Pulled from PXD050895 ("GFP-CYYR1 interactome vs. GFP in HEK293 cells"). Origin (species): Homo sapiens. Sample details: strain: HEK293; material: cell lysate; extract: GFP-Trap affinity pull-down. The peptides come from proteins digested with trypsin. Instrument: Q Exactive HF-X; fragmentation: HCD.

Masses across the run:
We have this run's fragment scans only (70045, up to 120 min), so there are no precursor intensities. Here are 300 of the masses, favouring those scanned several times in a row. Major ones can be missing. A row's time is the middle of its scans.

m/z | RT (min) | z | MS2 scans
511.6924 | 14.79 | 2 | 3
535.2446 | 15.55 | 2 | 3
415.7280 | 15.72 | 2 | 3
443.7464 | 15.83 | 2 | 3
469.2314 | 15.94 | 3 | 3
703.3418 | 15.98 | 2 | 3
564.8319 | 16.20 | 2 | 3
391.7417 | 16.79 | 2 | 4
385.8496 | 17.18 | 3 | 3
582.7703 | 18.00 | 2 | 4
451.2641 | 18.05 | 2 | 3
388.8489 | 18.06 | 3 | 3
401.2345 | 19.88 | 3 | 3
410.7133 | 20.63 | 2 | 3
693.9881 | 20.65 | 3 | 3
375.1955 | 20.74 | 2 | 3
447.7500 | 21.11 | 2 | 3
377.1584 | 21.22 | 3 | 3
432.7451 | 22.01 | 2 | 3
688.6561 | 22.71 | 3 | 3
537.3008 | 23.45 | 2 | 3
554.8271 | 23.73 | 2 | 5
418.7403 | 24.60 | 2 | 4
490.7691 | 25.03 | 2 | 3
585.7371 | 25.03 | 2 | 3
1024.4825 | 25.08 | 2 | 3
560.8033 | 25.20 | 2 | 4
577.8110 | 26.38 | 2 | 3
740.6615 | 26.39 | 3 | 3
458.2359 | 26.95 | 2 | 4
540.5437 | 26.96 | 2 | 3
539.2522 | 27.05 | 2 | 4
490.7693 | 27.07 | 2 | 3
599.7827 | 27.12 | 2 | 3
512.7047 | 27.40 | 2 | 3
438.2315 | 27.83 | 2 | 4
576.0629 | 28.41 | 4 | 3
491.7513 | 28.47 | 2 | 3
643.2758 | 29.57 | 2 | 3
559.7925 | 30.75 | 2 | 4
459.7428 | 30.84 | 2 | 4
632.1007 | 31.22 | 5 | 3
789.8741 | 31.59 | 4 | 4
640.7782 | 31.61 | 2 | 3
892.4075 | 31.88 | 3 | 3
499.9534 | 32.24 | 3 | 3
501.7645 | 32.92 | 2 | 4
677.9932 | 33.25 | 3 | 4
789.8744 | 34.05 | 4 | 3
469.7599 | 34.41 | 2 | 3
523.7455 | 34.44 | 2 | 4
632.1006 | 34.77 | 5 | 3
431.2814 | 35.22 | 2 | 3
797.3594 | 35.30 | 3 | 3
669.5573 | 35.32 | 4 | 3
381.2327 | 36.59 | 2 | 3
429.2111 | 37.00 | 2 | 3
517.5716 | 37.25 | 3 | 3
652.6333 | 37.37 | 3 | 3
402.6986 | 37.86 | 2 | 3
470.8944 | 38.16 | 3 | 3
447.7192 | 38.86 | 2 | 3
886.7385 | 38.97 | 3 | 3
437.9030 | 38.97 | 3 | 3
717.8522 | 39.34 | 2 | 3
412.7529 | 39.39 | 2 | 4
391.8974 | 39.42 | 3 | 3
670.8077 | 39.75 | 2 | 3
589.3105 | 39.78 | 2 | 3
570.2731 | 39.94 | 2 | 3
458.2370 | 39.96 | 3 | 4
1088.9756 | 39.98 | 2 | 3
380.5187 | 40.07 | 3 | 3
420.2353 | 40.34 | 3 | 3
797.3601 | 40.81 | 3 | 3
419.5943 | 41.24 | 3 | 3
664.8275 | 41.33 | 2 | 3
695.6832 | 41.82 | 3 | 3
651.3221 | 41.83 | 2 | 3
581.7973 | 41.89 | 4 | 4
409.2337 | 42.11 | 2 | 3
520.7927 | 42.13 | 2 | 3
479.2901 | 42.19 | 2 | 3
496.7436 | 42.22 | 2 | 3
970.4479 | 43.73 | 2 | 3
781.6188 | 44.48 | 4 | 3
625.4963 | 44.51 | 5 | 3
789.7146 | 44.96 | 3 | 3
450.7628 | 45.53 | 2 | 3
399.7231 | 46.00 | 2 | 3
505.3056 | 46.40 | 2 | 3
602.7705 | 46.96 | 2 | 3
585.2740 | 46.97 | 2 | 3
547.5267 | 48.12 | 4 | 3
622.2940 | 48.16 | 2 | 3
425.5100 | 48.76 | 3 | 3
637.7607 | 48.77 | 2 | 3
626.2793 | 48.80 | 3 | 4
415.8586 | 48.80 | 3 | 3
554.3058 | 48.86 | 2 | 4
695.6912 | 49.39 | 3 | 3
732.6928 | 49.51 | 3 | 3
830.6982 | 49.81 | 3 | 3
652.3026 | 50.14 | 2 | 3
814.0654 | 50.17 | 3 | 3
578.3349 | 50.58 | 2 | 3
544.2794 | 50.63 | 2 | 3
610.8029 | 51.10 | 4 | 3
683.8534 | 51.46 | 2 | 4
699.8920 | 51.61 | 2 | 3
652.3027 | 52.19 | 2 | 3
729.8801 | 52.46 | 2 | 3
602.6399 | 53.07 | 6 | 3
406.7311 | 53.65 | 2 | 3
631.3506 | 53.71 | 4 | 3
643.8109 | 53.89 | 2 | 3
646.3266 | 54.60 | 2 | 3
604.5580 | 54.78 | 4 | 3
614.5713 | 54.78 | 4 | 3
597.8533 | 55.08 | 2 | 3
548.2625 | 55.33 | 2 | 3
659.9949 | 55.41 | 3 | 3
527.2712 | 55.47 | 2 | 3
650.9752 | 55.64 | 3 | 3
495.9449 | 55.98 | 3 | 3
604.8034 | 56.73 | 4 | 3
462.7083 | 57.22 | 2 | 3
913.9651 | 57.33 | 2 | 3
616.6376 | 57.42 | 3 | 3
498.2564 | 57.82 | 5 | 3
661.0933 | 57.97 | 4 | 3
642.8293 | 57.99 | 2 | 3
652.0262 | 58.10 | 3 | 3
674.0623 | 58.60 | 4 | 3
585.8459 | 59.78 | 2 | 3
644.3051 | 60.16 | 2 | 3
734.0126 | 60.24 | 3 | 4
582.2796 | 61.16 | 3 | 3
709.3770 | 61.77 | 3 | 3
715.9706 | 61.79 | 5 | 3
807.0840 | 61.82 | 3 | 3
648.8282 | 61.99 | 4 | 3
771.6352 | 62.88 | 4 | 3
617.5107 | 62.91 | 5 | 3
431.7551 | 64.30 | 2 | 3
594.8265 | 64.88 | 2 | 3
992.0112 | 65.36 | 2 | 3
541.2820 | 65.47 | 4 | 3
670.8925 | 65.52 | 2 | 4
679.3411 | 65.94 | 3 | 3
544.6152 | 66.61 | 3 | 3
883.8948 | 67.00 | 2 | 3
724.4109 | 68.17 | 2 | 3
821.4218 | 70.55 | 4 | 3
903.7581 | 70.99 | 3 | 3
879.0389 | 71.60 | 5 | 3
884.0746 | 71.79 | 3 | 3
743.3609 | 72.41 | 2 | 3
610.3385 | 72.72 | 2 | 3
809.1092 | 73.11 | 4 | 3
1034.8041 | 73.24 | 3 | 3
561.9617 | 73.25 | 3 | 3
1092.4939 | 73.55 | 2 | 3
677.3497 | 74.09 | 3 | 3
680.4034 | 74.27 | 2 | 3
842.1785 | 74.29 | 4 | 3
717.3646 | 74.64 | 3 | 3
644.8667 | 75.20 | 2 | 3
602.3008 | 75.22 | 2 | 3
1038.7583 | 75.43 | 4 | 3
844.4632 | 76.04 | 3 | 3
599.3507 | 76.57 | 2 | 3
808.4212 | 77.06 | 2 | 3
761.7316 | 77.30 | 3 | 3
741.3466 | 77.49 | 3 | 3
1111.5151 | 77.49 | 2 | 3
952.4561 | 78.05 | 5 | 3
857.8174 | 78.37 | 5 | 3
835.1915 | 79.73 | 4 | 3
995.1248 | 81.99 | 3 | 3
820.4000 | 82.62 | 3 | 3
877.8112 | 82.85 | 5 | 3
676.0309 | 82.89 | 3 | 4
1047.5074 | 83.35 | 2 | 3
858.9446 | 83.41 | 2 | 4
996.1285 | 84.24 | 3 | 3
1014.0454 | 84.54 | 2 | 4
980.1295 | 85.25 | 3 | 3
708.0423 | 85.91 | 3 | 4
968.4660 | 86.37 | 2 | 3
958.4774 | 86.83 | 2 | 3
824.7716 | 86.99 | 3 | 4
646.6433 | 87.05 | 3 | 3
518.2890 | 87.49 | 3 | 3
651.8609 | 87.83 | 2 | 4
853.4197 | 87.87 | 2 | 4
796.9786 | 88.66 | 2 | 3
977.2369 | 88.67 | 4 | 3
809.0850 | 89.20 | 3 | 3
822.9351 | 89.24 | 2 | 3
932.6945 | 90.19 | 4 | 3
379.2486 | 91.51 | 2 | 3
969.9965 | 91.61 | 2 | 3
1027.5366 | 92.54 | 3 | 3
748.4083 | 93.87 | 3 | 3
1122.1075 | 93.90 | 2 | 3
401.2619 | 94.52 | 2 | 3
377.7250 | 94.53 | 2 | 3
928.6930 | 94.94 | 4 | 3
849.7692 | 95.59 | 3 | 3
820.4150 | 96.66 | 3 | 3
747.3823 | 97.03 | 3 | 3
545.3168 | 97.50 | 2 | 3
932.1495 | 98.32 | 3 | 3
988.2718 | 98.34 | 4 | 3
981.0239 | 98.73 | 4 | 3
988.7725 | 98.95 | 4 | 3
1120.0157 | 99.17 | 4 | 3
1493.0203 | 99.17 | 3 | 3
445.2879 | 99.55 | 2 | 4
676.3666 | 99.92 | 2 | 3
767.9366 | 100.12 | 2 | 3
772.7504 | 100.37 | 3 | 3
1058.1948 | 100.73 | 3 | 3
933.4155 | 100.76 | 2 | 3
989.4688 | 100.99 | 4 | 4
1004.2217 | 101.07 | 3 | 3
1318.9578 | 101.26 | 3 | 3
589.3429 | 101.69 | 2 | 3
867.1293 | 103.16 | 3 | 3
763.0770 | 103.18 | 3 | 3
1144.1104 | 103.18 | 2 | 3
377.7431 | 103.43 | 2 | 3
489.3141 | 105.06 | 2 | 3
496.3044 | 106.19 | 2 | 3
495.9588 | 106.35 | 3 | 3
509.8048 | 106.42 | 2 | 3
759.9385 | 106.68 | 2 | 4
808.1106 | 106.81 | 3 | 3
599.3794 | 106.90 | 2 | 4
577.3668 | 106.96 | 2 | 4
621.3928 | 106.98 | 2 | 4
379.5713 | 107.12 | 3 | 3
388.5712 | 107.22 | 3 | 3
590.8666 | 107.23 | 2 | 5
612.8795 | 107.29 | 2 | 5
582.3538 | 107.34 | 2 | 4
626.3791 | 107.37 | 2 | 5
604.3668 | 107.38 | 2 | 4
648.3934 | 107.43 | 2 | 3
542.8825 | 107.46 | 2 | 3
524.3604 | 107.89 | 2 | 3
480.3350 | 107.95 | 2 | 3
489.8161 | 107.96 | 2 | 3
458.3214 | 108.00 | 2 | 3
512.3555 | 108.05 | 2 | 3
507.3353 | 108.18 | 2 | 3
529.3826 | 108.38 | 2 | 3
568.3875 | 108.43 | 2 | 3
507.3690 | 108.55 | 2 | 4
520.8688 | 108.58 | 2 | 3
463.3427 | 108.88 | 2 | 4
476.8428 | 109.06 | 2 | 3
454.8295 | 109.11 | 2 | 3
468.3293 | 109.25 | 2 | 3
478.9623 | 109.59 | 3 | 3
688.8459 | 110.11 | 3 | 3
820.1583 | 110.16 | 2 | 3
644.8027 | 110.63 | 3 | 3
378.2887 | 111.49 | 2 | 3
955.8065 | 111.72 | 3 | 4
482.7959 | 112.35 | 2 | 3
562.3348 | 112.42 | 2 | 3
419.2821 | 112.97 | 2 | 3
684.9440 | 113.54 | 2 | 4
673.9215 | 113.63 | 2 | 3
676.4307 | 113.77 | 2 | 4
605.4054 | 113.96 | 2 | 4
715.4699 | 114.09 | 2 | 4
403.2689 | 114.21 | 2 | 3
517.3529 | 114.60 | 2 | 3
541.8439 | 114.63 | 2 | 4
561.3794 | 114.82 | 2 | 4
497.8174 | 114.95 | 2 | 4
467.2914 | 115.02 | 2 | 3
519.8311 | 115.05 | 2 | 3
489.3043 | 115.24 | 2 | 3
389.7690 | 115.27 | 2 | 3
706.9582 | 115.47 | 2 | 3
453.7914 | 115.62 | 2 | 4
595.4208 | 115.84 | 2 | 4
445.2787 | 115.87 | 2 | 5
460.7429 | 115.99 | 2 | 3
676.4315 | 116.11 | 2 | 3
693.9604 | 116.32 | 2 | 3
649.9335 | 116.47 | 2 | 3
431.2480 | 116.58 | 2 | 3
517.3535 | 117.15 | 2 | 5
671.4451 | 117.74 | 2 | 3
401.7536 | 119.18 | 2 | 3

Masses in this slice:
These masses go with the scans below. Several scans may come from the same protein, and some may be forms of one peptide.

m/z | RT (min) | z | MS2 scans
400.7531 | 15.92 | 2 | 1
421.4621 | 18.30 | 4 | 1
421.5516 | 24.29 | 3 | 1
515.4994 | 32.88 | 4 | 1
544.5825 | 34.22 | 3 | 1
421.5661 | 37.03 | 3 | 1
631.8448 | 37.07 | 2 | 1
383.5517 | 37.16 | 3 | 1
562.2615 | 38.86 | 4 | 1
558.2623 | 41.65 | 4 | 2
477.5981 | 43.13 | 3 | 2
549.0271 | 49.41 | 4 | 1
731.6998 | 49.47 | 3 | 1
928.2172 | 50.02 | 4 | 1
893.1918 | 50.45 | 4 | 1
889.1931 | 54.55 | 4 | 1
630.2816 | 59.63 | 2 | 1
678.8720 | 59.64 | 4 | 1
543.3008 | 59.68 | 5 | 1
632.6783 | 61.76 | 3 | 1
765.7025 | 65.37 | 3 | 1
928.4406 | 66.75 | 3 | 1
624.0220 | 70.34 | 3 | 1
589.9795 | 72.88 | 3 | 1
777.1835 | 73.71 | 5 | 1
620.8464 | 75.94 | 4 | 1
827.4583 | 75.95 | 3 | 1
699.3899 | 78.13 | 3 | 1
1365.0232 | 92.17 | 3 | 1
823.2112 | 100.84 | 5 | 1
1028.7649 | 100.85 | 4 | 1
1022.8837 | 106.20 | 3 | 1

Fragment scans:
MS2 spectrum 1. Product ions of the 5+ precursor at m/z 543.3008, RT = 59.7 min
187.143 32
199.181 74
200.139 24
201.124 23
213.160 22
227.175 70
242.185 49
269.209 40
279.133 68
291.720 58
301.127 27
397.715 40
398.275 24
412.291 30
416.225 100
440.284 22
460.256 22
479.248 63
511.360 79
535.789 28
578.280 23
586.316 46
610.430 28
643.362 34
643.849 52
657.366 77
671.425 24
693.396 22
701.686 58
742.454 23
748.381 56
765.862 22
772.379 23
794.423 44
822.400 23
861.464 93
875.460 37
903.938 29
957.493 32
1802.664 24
Potential peptides:
- VIKAVVPAKYLDEDTIYHLQPSGR - 0.99
From: S-adenosylmethionine synthase isoform type-2 (MAT2A, P31153)
Peak assignments:
416.225: y4
511.360: b5
657.366: y6
479.248: y8 2+
701.686: y18 3+
242.185: int. IK
586.316: y10 2+
794.423: y7
397.715: y7 2+
957.493: y8
412.291: b4
903.938: y15 2+
610.430: b6
535.789: y9 2+
301.127: int. YH
200.139: int. KA
398.275: int. KAVV
822.400: y14 2+
213.160: b2
765.862: y13 2+
460.256: int. PAKY

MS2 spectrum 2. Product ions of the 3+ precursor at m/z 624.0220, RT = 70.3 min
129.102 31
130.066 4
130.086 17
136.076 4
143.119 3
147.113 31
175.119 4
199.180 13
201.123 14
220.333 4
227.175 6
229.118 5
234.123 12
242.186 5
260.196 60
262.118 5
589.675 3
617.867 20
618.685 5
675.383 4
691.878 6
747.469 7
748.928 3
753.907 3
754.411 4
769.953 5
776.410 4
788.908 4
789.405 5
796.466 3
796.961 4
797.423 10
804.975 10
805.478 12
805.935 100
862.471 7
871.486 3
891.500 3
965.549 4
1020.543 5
Potential peptides:
- NFDLRPGVIVRDLDLK - 0.90
From: S-adenosylmethionine synthase isoform type-2 (MAT2A, P31153) (or a close relative)
Peak assignments:
805.935: b14 2+
260.196: y2
129.102: y1-H2O
147.113: y1
130.086: y1-NH3
201.123: int. DL-CO
805.478: y14 2+ isotope
234.123: a2
804.975: y14 2+
797.423: b14-NH3 2+
862.471: b15 2+
691.878: b12 2+
262.118: b2
242.186: y2-H2O
229.118: int. DL
796.961: y14-NH3 2+ isotope
796.466: y14-NH3 2+

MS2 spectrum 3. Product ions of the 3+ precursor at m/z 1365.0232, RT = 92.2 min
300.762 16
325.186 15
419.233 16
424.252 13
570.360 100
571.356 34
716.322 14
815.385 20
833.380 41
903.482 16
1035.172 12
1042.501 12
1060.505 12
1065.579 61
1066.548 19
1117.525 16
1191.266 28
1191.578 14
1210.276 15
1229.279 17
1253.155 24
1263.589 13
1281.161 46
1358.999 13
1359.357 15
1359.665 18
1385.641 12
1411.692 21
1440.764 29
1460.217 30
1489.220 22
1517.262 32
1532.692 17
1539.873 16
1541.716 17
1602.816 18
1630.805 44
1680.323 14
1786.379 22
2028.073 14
Potential peptides: none found

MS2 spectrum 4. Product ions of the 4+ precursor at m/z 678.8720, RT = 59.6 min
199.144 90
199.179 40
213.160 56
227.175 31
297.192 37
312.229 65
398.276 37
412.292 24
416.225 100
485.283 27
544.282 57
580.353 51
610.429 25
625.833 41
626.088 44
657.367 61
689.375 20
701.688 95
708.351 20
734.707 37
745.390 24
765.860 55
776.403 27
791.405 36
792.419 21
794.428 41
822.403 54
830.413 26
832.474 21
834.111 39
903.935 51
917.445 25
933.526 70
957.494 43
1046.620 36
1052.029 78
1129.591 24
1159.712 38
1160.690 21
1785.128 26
The same neutral mass as scan 1, in a different charge state and at about the same time. Shared peaks include that scan's y4, y6, y7, y8, y13 2+, y14 2+, y15 2+ and y18 3+.
Potential peptides:
- VIKAVVPAKYLDEDTIYHLQPSGR - 0.99
From: S-adenosylmethionine synthase isoform type-2 (MAT2A, P31153)
Peak assignments:
416.225: y4
701.688: y18 3+
199.144: int. VV
1052.029: y18 2+
657.367: y6
544.282: y5
213.160: b2
765.860: y13 2+
822.403: y14 2+
903.935: y15 2+
626.088: y22 4+ isotope
957.494: y8
625.833: y22 4+
794.428: y7
834.111: y22 3+
398.276: int. KAVV
734.707: y19 3+
297.192: int. PAK
791.405: y21 3+
610.429: b6
412.292: b4
708.351: y12 2+

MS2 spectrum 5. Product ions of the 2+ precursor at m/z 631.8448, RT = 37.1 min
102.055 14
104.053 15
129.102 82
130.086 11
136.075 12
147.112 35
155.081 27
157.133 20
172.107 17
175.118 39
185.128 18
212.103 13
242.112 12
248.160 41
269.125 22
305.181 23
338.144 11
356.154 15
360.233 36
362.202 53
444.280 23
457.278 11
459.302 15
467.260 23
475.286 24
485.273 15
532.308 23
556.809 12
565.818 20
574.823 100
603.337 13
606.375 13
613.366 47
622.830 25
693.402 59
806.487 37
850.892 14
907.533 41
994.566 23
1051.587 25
Potential peptides:
- GGPGSTLSFVGKR - 0.99
From: Telomerase RNA component interacting RNase (TRIR, Q9BQ61)
Peak assignments:
574.823: y11 2+
693.402: y6
907.533: y8
175.118: y1
806.487: y7
360.233: y3
155.081: int. GP
1051.587: y10
994.566: y9
269.125: b4
565.818: y11-H2O 2+
459.302: y4
356.154: b5
606.375: y5
603.337: y12 2+
212.103: b3
242.112: int. PGS
338.144: b5-H2O

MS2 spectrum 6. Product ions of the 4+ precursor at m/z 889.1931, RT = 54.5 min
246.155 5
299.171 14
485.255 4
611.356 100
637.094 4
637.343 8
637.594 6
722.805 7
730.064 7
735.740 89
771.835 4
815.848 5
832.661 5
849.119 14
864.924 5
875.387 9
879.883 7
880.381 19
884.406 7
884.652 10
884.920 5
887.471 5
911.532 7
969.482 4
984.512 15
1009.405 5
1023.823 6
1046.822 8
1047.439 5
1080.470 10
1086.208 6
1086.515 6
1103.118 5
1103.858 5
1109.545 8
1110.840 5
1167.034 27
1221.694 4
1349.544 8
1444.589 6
Potential peptides:
- VQAWYMDDAPGDPRQPHRPDPGRPVGLEQLR - 0.90
From: Acireductone dioxygenase (ADI1, Q9BV57)
Peak assignments:
611.356: y11 2+
735.740: y19 3+
1167.034: b20 2+
849.119: y23 3+
299.171: b3
1349.544: b12
1046.822: b28 3+
1109.545: y29 3+
911.532: y8
1023.823: y27 3+
884.920: prec-NH3 4+
887.471: y24 3+
1009.405: b8
1103.118: y19 2+
485.255: b4
1221.694: y11
969.482: y26 3+

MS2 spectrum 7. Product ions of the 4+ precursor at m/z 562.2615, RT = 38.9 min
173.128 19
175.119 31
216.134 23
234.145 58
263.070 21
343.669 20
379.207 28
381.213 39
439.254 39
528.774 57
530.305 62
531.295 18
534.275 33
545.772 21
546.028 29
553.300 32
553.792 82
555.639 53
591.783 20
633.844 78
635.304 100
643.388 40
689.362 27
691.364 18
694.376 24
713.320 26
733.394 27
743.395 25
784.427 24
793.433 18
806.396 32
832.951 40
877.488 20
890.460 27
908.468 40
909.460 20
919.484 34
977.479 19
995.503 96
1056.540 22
Potential peptides:
- QM[+15.9949]EKDETVSDCSPHIANIGR - 0.90
From: F-actin-capping protein subunit beta (CAPZB, P47756)
Peak assignments:
635.304: y12 2+
530.305: y5
643.388: y6
439.254: y8 2+
534.275: y10 2+
175.119: y1
591.783: y11 2+
Probably mixed in: KSDVEAIFSK, charge 2, m/z 562.30; its peaks: b2 216.134, y2 234.145, y3 381.213, y6 694.376, b7 743.395, b8 890.460, y8 908.468, y9 995.503

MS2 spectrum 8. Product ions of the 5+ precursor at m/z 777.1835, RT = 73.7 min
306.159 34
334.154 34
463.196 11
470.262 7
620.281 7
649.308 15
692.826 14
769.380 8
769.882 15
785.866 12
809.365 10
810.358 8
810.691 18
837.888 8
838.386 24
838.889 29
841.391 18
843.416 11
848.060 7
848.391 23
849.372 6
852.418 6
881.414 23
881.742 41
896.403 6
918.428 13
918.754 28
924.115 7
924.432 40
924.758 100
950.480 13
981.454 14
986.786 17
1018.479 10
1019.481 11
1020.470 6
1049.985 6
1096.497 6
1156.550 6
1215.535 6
Potential peptides:
- GHYYVPLLRAEETSSPVIGELWSPDQTAEASHVSR - 0.60
From: Ankyrin repeat and LEM domain-containing protein 2 (ANKLE2, Q86XL3), if the peptide is right
Peak assignments:
649.308: y12 2+
692.826: y13 2+
950.480: b17 2+
785.866: y14 2+
843.416: b15-H2O 2+
620.281: b5
852.418: b15 2+

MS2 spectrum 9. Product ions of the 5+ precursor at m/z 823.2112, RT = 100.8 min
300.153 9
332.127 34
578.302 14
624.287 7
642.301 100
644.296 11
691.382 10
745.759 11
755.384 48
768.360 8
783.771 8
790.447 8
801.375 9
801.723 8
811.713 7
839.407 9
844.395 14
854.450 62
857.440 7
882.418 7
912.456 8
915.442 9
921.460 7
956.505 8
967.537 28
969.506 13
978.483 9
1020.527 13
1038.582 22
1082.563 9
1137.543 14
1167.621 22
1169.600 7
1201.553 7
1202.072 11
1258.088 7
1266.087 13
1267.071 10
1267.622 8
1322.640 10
Potential peptides:
- AMEVDERPTEQYSDIGGLDKQIQELVEAIVLPM[+15.9949]NHK - 0.60
From: 26S proteasome regulatory subunit 6A (PSMC3, P17980), if the peptide is right
Peak assignments:
642.301: y5
854.450: y7
755.384: y6
332.127: b3
967.537: y8
1167.621: y10
1038.582: y9
578.302: y5-CH4SO
1322.640: b35 3+
300.153: int. VEA

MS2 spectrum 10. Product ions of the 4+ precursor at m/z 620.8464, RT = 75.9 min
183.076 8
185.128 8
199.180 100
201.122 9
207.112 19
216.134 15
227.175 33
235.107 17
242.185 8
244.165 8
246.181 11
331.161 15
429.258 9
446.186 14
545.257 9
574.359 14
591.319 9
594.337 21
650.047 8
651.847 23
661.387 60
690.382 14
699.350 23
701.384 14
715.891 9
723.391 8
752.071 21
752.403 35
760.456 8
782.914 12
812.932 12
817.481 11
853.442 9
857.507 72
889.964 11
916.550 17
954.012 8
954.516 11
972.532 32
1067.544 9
Potential peptides:
- LLSFLKDVYVDSKDPVSSLQVK - 0.99
From: NADH dehydrogenase [ubiquinone] 1 alpha subcomplex assembly factor 4 (NDUFAF4, Q9P032)
Peak assignments:
199.180: a2
857.507: y8
661.387: y6
752.403: y20 3+ isotope
227.175: b2
972.532: y9
651.847: y12 2+
752.071: y20 3+
594.337: y11 2+
207.112: int. SF-CO
916.550: b8
235.107: int. SF
331.161: int. DSK
216.134: int. SK
446.186: int. DSKD
574.359: b5
701.384: y13 2+
782.914: y14 2+
954.516: y9-H2O
817.481: b7
246.181: y2
889.964: y16 2+
201.122: int. LS
429.258: y8 2+
760.456: y7
954.012: b17 2+
244.165: y4 2+
242.185: int. LK

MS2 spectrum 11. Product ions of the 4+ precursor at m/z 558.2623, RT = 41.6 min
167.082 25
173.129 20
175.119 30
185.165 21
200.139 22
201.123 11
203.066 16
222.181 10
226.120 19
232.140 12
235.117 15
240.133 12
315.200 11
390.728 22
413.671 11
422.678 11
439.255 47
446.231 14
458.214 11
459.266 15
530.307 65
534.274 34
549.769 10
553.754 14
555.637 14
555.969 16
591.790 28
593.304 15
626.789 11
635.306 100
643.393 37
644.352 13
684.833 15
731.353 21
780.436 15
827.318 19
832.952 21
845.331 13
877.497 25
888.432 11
Against scan 7, the neutral mass is about 16.00 Da lighter. Shared peaks include scan 7's y1, y5, y6, y8 2+, y10 2+, y11 2+ and y12 2+.
Potential peptides:
- QMEKDETVSDCSPHIANIGR - 0.99
From: F-actin-capping protein subunit beta (CAPZB, P47756)
Peak assignments:
635.306: y12 2+
530.307: y5
439.255: y8 2+
643.393: y6
534.274: y10 2+
175.119: y1
591.790: y11 2+
877.497: y8
390.728: y7 2+
173.129: int. TV-CO
203.066: int. SD
684.833: y13 2+
459.266: y4
780.436: y7
553.754: prec-H2O 4+
845.331: b7-NH3
232.140: y2
626.789: y12-NH3 2+
422.678: b7-H2O 2+
201.123: int. TV

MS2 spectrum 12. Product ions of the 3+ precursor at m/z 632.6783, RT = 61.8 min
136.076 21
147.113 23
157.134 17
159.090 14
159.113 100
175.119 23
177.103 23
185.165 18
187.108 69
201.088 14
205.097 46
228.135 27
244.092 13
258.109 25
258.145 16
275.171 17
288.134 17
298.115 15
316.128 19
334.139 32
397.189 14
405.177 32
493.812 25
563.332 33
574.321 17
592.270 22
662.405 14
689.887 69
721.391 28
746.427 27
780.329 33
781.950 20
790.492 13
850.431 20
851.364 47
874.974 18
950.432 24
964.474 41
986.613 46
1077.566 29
Potential peptides:
- FGEAIGMGFPVKVPYRK - 0.99
From: General transcription factor II-I (GTF2I, P78347)
Peak assignments:
689.887: y12 2+
986.613: y8
205.097: b2
563.332: y4
405.177: b4
334.139: b3
746.427: y13 2+
493.812: y8 2+
258.109: int. GEA
147.113: y1
177.103: a2
136.076: immonium Y
781.950: y14 2+
316.128: b3-H2O
874.974: y16 2+
662.405: y5
201.088: int. EA
790.492: y6
Probably mixed in: SVLNEFDAIQK, charge 2, m/z 632.33; its peaks: b2 187.108, y2 275.171, y5 574.321, y6 721.391, y7 850.431, y8 964.474

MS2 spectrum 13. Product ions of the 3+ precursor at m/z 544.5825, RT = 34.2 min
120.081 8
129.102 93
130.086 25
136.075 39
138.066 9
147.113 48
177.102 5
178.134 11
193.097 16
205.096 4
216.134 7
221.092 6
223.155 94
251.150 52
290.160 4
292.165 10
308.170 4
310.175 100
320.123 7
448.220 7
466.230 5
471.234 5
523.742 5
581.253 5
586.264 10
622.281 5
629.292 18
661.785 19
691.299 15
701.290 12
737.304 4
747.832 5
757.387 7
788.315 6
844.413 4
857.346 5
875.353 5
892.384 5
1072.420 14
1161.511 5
Potential peptides:
- HIGYDDSSKGFDYK - 0.99
From: S-adenosylmethionine synthase isoform type-2 (MAT2A, P31153)
Peak assignments:
310.175: y2
223.155: a2
129.102: y1-H2O
251.150: b2
147.113: y1
136.075: immonium Y
130.086: y1-NH3
661.785: b12 2+
629.292: y5
193.097: int. GY-CO
691.299: y12 2+
701.290: b6
586.264: b5
292.165: y2-H2O
120.081: immonium F
320.123: int. GFD
216.134: int. SK
448.220: int. KGFD
757.387: y6
221.092: int. GY
788.315: b7
466.230: y8 2+
177.102: int. GF-CO
875.353: b8
523.742: y9 2+
1161.511: y10
857.346: b8-H2O
471.234: b4
581.253: y10 2+
844.413: y7
308.170: b3
205.096: int. GF
290.160: b3-H2O

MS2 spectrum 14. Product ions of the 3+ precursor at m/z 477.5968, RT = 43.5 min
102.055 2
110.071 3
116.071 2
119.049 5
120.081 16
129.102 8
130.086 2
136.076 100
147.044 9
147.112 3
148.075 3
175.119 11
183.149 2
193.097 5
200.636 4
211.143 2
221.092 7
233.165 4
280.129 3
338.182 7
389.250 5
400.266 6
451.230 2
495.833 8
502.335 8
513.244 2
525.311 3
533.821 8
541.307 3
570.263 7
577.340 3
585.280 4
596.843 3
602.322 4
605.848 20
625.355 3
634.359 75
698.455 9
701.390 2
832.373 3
Potential peptides:
- YGGSPRDPVLTLR - 0.99
From: Ankyrin repeat and LEM domain-containing protein 2 (ANKLE2, Q86XL3)
Peak assignments:
136.076: immonium Y
634.359: y12 2+
605.848: y11 2+
175.119: y1
698.455: y6
533.821: y9 2+
502.335: y4
221.092: b2
193.097: a2
389.250: y3
525.311: y9-NH3 2+
625.355: y12-H2O 2+
577.340: y10 2+
596.843: y11-H2O 2+

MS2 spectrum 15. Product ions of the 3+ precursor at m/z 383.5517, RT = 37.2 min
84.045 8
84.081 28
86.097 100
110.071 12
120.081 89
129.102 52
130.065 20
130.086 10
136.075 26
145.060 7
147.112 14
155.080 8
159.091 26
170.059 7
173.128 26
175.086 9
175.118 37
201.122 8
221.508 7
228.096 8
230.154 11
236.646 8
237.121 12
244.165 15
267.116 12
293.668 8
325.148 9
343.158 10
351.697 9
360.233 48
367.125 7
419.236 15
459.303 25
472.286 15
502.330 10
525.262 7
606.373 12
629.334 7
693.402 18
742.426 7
Relative to scan 5, the neutral mass is about 114.04 Da lighter. Shared peaks include that scan's y1, y3, y4, y5 and y6. Moved by the same mass: scan 5's b4 to 155.080 (b2 here).
Potential peptides:
- PGSTLSFVGKR - 0.99
From: Telomerase RNA component interacting RNase (TRIR, Q9BQ61)
Peak assignments:
86.097: immonium L/I
120.081: immonium F
360.233: y3
175.118: y1
84.081: immonium K-NH3
173.128: int. LS-CO
459.303: y4
693.402: y6
606.373: y5
230.154: y4 2+
343.158: b4
325.148: b4-H2O
155.080: b2
201.122: int. LS
525.262: b6-H2O
145.060: int. GS

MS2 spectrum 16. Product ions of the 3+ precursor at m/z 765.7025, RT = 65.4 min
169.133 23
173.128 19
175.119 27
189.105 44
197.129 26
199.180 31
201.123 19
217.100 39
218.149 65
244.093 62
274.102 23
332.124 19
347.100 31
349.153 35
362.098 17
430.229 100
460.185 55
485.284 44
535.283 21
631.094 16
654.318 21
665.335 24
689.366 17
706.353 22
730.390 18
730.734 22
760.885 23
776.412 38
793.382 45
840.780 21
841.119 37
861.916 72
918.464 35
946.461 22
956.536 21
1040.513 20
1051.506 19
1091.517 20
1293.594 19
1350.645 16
Potential peptides:
- ICDQISDAVLDAHLQQDPDAK - 0.99
From: S-adenosylmethionine synthase isoform type-2 (MAT2A, P31153)
Peak assignments:
430.229: y4
861.916: y16 2+
218.149: y2
244.093: int. DQ
460.185: b4
189.105: a2
217.100: b2
918.464: y17 2+
347.100: int. CDQ
274.102: int. SDA
760.885: y14 2+
1091.517: y20 2+
1040.513: b10-H2O
201.123: y2-NH3
1051.506: y9
332.124: b3
1350.645: y12

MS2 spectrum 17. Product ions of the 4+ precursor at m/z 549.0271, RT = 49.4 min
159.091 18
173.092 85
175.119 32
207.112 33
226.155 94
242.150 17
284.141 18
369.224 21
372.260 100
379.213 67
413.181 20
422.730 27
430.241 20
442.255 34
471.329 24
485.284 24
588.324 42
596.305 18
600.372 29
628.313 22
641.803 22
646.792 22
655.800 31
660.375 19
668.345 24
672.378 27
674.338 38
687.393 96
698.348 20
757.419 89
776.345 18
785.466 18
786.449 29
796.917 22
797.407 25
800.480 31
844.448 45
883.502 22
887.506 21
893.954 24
Potential peptides:
- TAAYGHFGRDSFPWEVPKK - 0.90
From: S-adenosylmethionine synthase isoform type-2 (MAT2A, P31153)
Peak assignments:
372.260: y3
173.092: b2
674.338: y17 3+
442.255: y7 2+
655.800: b12 2+
600.372: y5
786.449: y6
893.954: y15 2+
471.329: y4
883.502: y7
646.792: b12-H2O 2+
796.917: y13 2+
413.181: int. PWE
596.305: y15 3+
159.091: immonium W
Probably mixed in: RVQFGVLSPDELKR, charge 3, m/z 548.65; its peaks: y1 175.119, b5 588.324, b6 687.393, y6 757.419, b7 800.480, y7 844.448, b8 887.506

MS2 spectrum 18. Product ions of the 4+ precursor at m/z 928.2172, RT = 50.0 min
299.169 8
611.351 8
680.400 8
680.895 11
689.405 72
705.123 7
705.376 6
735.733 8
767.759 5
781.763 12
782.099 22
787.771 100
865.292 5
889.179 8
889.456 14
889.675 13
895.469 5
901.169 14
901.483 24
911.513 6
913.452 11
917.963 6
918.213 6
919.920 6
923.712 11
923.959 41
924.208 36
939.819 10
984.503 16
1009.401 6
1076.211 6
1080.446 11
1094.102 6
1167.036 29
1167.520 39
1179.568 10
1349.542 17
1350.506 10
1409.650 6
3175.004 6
Relative to scan 6, the neutral mass is about 156.10 Da heavier. The peaks in common include scan 6's b3, b8, b12 and b20 2+. Shifted by that mass, divided by the ion's charge: that scan's y11 2+ to 689.405 (y12 2+ here), y19 3+ to 787.771 (y20 3+ here), y23 3+ to 901.169 (y24 3+ here).
Potential peptides:
- VQAWYMDDAPGDPRQPHRPDPGRPVGLEQLRR - 0.60
From: Acireductone dioxygenase (ADI1, Q9BV57), if the peptide is right
Peak assignments:
787.771: y20 3+
689.405: y12 2+
923.959: prec-NH3 4+
924.208: prec-NH3 4+ isotope
1167.036: b20 2+
1349.542: b12
901.169: y24 3+
923.712: prec-H2O 4+
1080.446: b9
680.895: y12-NH3 2+
299.169: b3
680.400: y12-H2O 2+
1009.401: b8

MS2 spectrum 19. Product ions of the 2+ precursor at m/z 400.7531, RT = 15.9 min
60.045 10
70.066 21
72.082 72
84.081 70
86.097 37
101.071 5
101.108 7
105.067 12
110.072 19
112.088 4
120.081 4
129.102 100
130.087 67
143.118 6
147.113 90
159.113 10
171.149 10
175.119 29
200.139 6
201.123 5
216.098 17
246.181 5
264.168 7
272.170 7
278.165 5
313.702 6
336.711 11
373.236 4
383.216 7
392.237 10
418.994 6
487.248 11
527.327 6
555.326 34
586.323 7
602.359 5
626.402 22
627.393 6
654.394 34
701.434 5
Potential peptides:
- VVREAVK - 0.98
From: S-adenosylmethionine synthase isoform type-2 (MAT2A, P31153)
Peak assignments:
129.102: y1-H2O
147.113: y1
72.082: immonium V
84.081: immonium K-NH3
130.087: y1-NH3
654.394: b6
555.326: b5
626.402: a6
171.149: a2
392.237: prec-NH3 2+
101.108: immonium K
527.327: a5
278.165: b5 2+
246.181: y2
602.359: y5
701.434: y6
112.088: immonium R-NH3

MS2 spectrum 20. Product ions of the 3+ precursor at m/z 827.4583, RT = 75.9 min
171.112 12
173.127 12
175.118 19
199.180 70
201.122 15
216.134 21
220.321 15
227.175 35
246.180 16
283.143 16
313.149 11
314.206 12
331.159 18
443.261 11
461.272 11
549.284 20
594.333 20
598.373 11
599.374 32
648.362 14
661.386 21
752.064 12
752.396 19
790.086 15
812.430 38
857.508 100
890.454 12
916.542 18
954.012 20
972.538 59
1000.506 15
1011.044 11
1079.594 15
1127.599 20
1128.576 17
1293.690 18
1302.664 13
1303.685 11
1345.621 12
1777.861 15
The same neutral mass as scan 10, at another charge and at about the same time. Shared peaks include scan 10's b8, b17 2+, y2, y6, y8, y9, y11 2+ and y20 3+.
Potential peptides:
- LLSFLKDVYVDSKDPVSSLQVK - 0.99
From: NADH dehydrogenase [ubiquinone] 1 alpha subcomplex assembly factor 4 (NDUFAF4, Q9P032)
Peak assignments:
857.508: y8
199.180: a2
972.538: y9
812.430: b14 2+
227.175: b2
661.386: y6
216.134: int. SK
954.012: b17 2+
594.333: y11 2+
1127.599: y20 2+
752.396: y20 3+ isotope
1293.690: b11
916.542: b8
331.159: int. DSK
246.180: y2
1079.594: b9
201.122: int. LS
1302.664: y12
173.127: int. LS-CO
314.206: b3
752.064: y20 3+
461.272: b4
443.261: b4-H2O
313.149: int. DSK-H2O

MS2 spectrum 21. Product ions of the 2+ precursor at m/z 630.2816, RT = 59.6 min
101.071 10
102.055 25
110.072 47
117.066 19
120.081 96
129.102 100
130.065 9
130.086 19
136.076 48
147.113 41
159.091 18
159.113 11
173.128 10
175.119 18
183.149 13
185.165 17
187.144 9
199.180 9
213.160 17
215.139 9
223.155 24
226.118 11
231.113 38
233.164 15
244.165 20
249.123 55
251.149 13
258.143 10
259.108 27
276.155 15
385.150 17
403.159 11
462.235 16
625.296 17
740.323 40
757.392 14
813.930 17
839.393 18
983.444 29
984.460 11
Potential peptides:
- EFGSVDYWEK - 0.99
From: eEF1A lysine and N-terminal methyltransferase (METTL13, Q8N6R0)
Peak assignments:
129.102: y1-H2O
120.081: immonium F
249.123: a2
136.076: immonium Y
147.113: y1
740.323: y5
983.444: y8
259.108: b2-H2O
102.055: a1
130.086: y1-NH3
159.091: immonium W
839.393: y6
625.296: y4
462.235: y3
276.155: y2
403.159: b4-H2O
258.143: y2-H2O

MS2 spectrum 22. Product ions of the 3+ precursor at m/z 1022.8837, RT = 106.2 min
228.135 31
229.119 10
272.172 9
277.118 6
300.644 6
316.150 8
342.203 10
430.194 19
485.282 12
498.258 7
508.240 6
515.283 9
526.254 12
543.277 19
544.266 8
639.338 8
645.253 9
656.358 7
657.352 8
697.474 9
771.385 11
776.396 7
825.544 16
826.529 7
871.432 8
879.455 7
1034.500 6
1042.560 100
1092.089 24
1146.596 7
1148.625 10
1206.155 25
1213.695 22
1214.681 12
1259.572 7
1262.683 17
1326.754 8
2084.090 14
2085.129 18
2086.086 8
Potential peptides:
- NLSDLIDLVPSLCEDLLSSVDQPLKIAR - 0.90
From: F-actin-capping protein subunit beta (CAPZB, P47756)
Peak assignments:
1042.560: y19 2+
228.135: b2
1206.155: y22 2+
1092.089: y20 2+
1213.695: y11
430.194: b4
543.277: b5
1262.683: y23 2+
825.544: y7
2084.090: y19
526.254: b5-NH3
771.385: b7
342.203: int. DLI
1148.625: y21 2+
229.119: int. DL
515.283: a5
697.474: y6
645.253: int. PSLCED
316.150: int. LSD
1326.754: y12
639.338: b6-NH3
656.358: b6

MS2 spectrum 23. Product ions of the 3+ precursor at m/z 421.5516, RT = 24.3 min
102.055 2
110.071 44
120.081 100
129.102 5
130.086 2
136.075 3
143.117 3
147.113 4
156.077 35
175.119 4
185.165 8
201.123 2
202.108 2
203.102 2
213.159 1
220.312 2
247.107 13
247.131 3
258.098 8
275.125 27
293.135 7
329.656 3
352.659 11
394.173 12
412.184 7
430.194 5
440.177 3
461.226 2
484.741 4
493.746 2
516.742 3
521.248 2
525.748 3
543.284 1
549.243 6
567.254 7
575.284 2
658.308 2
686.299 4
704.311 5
Potential peptides:
- LVEDM[+15.9949]ENKIR - 0.90
From: F-actin-capping protein subunit beta (CAPZB, P47756)
Peak assignments:
185.165: a2
175.119: y1
516.742: y8-H2O 2+
525.748: y8 2+
575.284: y9 2+
493.746: y8-CH4SO 2+
102.055: immonium E
461.226: y7 2+
543.284: y9-CH4SO 2+
213.159: b2

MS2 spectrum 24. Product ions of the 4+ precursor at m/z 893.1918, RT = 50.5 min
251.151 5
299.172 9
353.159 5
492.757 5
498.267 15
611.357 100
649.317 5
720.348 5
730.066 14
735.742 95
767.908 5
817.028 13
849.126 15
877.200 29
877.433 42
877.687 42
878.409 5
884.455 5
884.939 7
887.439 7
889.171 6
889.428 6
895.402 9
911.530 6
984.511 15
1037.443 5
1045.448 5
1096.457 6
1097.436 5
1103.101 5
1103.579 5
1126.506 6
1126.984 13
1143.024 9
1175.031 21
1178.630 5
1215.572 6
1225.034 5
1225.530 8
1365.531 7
Compared with scan 6, this peptide measures about 15.99 Da heavier. Recurring here: that scan's b3, y8, y11 2+, y19 2+, y19 3+ and y23 3+. Shifted by that mass, divided by the ion's charge: scan 6's b12 to 1365.531, b20 2+ to 1175.031.
Potential peptides:
- VQAWYM[+15.9949]DDAPGDPRQPHRPDPGRPVGLEQLR - 0.60
From: Acireductone dioxygenase (ADI1, Q9BV57), if the peptide is right
Peak assignments:
611.357: y11 2+
735.742: y19 3+
1175.031: b20 2+
849.126: y23 3+
299.172: b3
1365.531: b12
1096.457: b9
911.530: y8
1103.101: y19 2+

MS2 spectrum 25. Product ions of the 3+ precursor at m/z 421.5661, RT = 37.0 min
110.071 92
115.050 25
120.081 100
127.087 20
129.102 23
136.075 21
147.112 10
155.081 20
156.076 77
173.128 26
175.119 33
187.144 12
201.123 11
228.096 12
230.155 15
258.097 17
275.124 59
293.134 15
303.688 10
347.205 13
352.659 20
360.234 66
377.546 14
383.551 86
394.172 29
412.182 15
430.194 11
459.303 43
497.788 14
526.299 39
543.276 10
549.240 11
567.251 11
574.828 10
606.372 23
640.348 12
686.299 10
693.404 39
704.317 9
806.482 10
The same neutral mass as scan 5, at another charge and at about the same time. Shared peaks include scan 5's y1, y3, y4, y5, y6, y7 and y11 2+.
Potential peptides:
- GGPGSTLSFVGKR - 0.99
From: Telomerase RNA component interacting RNase (TRIR, Q9BQ61)
Peak assignments:
120.081: immonium F
383.551: y11 3+
360.234: y3
459.303: y4
693.404: y6
526.299: y10 2+
175.119: y1
173.128: int. LS-CO
115.050: b2
606.372: y5
127.087: int. GP-CO
155.081: int. GP
230.155: y4 2+
497.788: y9 2+
347.205: y6 2+
201.123: int. LS
303.688: y5 2+
806.482: y7
574.828: y11 2+
543.276: int. PGSTLS

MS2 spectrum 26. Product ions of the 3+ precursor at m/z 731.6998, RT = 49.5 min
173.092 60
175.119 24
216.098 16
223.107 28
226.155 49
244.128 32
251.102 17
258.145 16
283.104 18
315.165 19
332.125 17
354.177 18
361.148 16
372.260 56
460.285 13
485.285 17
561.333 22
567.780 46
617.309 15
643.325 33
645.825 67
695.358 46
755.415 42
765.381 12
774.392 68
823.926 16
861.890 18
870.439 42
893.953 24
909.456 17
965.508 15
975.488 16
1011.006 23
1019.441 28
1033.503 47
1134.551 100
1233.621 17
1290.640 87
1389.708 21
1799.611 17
The same neutral mass as scan 17, at another charge and at about the same time. Recurring here: that scan's b2, y3 and y15 2+.
Potential peptides:
- TAAYGHFGRDSFPWEVPKK - 0.90
From: S-adenosylmethionine synthase isoform type-2 (MAT2A, P31153)
Peak assignments:
173.092: b2
372.260: y3
244.128: b3
893.953: y15 2+
1011.006: y17 2+
861.890: b15 2+
975.488: y16 2+

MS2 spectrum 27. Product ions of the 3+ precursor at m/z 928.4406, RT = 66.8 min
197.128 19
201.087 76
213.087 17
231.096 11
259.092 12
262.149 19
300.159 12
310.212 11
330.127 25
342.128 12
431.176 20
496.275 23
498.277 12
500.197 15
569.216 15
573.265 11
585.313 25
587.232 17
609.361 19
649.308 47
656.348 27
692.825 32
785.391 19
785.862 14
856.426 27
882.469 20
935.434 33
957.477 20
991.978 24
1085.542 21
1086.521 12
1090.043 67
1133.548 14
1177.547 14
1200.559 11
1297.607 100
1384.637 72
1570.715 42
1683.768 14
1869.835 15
Potential peptides:
- AEETSSPVIGELWSPDQTAEASHVSR - 0.99
From: Ankyrin repeat and LEM domain-containing protein 2 (ANKLE2, Q86XL3)
Peak assignments:
1297.607: y12
201.087: b2
1384.637: y13
1090.043: y20 2+
649.308: y12 2+
1570.715: y14
935.434: y17 2+
692.825: y13 2+
856.426: y8
656.348: y6
330.127: b3
585.313: y5
991.978: y18 2+
496.275: int. PVIGE
1085.542: y10
957.477: y9
431.176: b4
197.128: int. PV
785.391: y7
609.361: int. PVIGEL
262.149: y2
213.087: int. PD
587.232: b6-H2O
500.197: b5-H2O
1869.835: y17
785.862: y14 2+
1133.548: y21 2+
498.277: y4
259.092: int. EE
310.212: int. PVI
231.096: int. ET
1200.559: y11

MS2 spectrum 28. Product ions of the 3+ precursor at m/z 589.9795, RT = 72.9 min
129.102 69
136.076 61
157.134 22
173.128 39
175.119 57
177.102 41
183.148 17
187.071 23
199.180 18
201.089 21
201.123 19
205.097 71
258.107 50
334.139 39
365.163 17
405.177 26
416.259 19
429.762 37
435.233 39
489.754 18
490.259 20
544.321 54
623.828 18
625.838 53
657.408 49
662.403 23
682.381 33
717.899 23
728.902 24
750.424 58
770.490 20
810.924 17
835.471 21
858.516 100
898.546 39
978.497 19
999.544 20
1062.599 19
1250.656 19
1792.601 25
Compared with scan 12, this peptide measures about 128.10 Da lighter. Shared peaks include scan 12's b2, b3 and b4. Shifted by that mass, divided by the ion's charge: that scan's y4 to 435.233 (y3 here), y6 to 662.403 (y5 here), y8 to 858.516 (y7 here), y8 2+ to 429.762 (y7 2+ here), y12 2+ to 625.838 (y11 2+ here).
Potential peptides:
- FGEAIGMGFPVKVPYR - 0.99
From: General transcription factor II-I (GTF2I, P78347)
Peak assignments:
858.516: y7
205.097: b2
136.076: immonium Y
175.119: y1
625.838: y11 2+
258.107: int. GEA
177.102: a2
435.233: y3
334.139: b3
429.762: y7 2+
682.381: y12 2+
405.177: b4
187.071: int. GE
662.403: y5
717.899: y13 2+
201.089: int. EA
1062.599: y9
1250.656: y11
810.924: y15 2+

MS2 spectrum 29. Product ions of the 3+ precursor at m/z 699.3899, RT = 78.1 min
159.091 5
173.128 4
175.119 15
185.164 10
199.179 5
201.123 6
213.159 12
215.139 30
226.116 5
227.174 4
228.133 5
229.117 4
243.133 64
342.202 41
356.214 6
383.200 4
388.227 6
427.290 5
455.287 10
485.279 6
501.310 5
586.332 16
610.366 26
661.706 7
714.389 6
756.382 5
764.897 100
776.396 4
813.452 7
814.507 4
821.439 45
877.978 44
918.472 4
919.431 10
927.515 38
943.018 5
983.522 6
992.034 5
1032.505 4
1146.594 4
Potential peptides:
- LEVIIPERYPFEPPQIR - 0.99
From: Ubiquitin-conjugating enzyme E2 T (UBE2T, Q9NPD8)
Peak assignments:
764.897: y12 2+
243.133: b2
821.439: y13 2+
877.978: y14 2+
342.202: b3
927.515: y15 2+
215.139: a2
610.366: y5
175.119: y1
213.159: int. VI
455.287: b4
185.164: int. VI-CO
983.522: y8
201.123: int. EV-CO
992.034: y16 2+
756.382: y12-NH3 2+
427.290: a4
226.116: int. PQ
199.179: int. II-CO
227.174: int. II
229.117: int. EV
1146.594: y9
383.200: int. PER

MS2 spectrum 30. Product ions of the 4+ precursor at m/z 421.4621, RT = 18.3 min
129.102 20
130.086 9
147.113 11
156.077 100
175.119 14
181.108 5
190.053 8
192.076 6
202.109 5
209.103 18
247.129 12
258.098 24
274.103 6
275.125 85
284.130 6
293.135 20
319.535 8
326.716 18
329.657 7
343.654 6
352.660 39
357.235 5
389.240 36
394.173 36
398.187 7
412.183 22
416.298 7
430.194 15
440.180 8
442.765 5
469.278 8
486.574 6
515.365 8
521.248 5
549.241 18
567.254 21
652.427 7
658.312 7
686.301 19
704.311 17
Potential peptides:
- AHQCGDDDKTRPLVK - 0.90
From: Telomerase RNA component interacting RNase (TRIR, Q9BQ61)
Peak assignments:
129.102: y1-H2O
209.103: b2
147.113: y1
130.086: y1-NH3
319.535: y8 3+
357.235: y6 2+
181.108: a2

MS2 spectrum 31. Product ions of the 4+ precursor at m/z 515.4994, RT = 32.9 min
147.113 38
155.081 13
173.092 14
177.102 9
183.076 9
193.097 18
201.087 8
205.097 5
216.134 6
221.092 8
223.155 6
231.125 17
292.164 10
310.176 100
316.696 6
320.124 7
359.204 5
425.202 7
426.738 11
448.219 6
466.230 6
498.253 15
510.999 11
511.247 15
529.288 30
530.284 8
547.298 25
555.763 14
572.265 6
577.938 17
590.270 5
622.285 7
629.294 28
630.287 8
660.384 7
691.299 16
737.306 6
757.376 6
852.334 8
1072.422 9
Against scan 13, the neutral mass is about 427.24 Da heavier. The peaks in common include scan 13's y1, y2, y5, y8 2+ and y12 2+.
Potential peptides:
- EAVKHIGYDDSSKGFDYK - 0.99
From: S-adenosylmethionine synthase isoform type-2 (MAT2A, P31153)
Peak assignments:
310.176: y2
147.113: y1
629.294: y5
547.298: b5-H2O
193.097: int. GY-CO
691.299: y12 2+
511.247: prec-NH3 4+
498.253: b9-H2O 2+
173.092: a2
555.763: b10-H2O 2+
510.999: prec-H2O 4+
292.164: y2-H2O
177.102: int. GF-CO
183.076: b2-H2O
221.092: int. GY
201.087: b2
320.124: int. GFD
660.384: b6-H2O
425.202: y3
572.265: y4
466.230: y8 2+
216.134: int. SK
448.219: int. KGFD
205.097: int. GF
359.204: b7-H2O 2+

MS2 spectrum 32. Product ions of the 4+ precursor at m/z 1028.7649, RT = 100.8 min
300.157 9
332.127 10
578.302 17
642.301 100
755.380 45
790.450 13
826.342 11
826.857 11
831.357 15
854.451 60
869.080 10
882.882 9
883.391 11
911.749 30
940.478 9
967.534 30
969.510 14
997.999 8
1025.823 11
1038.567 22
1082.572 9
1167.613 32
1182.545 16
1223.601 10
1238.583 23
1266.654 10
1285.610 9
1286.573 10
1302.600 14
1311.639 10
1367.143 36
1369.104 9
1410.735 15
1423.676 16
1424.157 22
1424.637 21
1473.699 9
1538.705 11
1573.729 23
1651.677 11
Potential peptides:
- AMEVDERPTEQYSDIGGLDKQIQELVEAIVLPM[+15.9949]NHK - 0.90
From: 26S proteasome regulatory subunit 6A (PSMC3, P17980)
Peak assignments:
642.301: y5
854.451: y7
755.380: y6
1367.143: b24 2+
1167.613: y10
911.749: b24 3+
967.534: y8
1238.583: b22 2+
1038.567: y9
578.302: y5-CH4SO
1423.676: b25 2+
831.357: b7
1302.600: b23 2+
790.450: y7-CH4SO
826.342: b14 2+
883.391: b15 2+ isotope
1651.677: b14
332.127: b3
1286.573: b11
882.882: b15 2+

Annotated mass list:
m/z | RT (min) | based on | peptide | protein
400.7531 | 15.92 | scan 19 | VVREAVK | MAT2A
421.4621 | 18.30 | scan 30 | AHQCGDDDKTRPLVK | TRIR
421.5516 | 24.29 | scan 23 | LVEDM[+15.9949]ENKIR | CAPZB
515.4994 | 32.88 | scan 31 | EAVKHIGYDDSSKGFDYK | MAT2A
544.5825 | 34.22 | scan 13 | HIGYDDSSKGFDYK | MAT2A
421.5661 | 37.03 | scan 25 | GGPGSTLSFVGKR | TRIR
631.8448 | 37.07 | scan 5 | GGPGSTLSFVGKR | TRIR
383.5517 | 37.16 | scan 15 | PGSTLSFVGKR | TRIR
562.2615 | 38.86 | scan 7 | QM[+15.9949]EKDETVSDCSPHIANIGR | CAPZB
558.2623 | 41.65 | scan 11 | QMEKDETVSDCSPHIANIGR | CAPZB
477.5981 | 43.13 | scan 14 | YGGSPRDPVLTLR | ANKLE2
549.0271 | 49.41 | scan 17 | TAAYGHFGRDSFPWEVPKK | MAT2A
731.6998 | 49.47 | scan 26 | TAAYGHFGRDSFPWEVPKK | MAT2A
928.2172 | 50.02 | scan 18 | VQAWYMDDAPGDPRQPHRPDPGRPVGLEQLRR (uncertain) | ADI1, if the peptide is right
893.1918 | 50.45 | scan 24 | VQAWYM[+15.9949]DDAPGDPRQPHRPDPGRPVGLEQLR (uncertain) | ADI1, if the peptide is right
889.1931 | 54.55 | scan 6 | VQAWYMDDAPGDPRQPHRPDPGRPVGLEQLR | ADI1
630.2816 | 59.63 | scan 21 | EFGSVDYWEK | METTL13
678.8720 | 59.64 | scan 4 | VIKAVVPAKYLDEDTIYHLQPSGR | MAT2A
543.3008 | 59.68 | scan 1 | VIKAVVPAKYLDEDTIYHLQPSGR | MAT2A
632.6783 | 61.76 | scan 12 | FGEAIGMGFPVKVPYRK | GTF2I
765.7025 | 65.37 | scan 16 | ICDQISDAVLDAHLQQDPDAK | MAT2A
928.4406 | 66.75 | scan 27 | AEETSSPVIGELWSPDQTAEASHVSR | ANKLE2
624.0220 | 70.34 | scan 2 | NFDLRPGVIVRDLDLK | MAT2A (or a close relative)
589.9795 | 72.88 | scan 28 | FGEAIGMGFPVKVPYR | GTF2I
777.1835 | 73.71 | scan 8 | GHYYVPLLRAEETSSPVIGELWSPDQTAEASHVSR (uncertain) | ANKLE2, if the peptide is right
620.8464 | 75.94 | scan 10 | LLSFLKDVYVDSKDPVSSLQVK | NDUFAF4
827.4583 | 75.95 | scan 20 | LLSFLKDVYVDSKDPVSSLQVK | NDUFAF4
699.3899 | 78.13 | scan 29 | LEVIIPERYPFEPPQIR | UBE2T
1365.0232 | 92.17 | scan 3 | unknown | -
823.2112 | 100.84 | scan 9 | AMEVDERPTEQYSDIGGLDKQIQELVEAIVLPM[+15.9949]NHK (uncertain) | PSMC3, if the peptide is right
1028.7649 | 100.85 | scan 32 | AMEVDERPTEQYSDIGGLDKQIQELVEAIVLPM[+15.9949]NHK | PSMC3
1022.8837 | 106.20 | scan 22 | NLSDLIDLVPSLCEDLLSSVDQPLKIAR | CAPZB

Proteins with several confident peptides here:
- Scans 1, 2, 4, 13, 16, 17, 19, 26 and 31: 7 peptides of S-adenosylmethionine synthase isoform type-2 (MAT2A, P31153). These scans cover residues 33-53, 82-102, 226-249, 352-367 and 374-392 of its 395 residues. 1 of the peptides could also come from a close relative.
- Scans 5, 15, 25 and 30: 3 peptides of Telomerase RNA component interacting RNase (TRIR, Q9BQ61). These scans cover residues 107-119 and 162-176 of its 176 residues.
- Scans 7, 11, 22 and 23: 3 peptides of F-actin-capping protein subunit beta (CAPZB, P47756). These scans cover residues 24-51 and 196-225 of its 272 residues.
- Scans 12 and 28: 2 peptides of General transcription factor II-I (GTF2I, P78347). These scans cover residues 880-896 of its 998 residues.
- Scans 14 and 27: 2 peptides of Ankyrin repeat and LEM domain-containing protein 2 (ANKLE2, Q86XL3). These scans cover residues 483-521 of its 938 residues. Scan 8 may belong here too.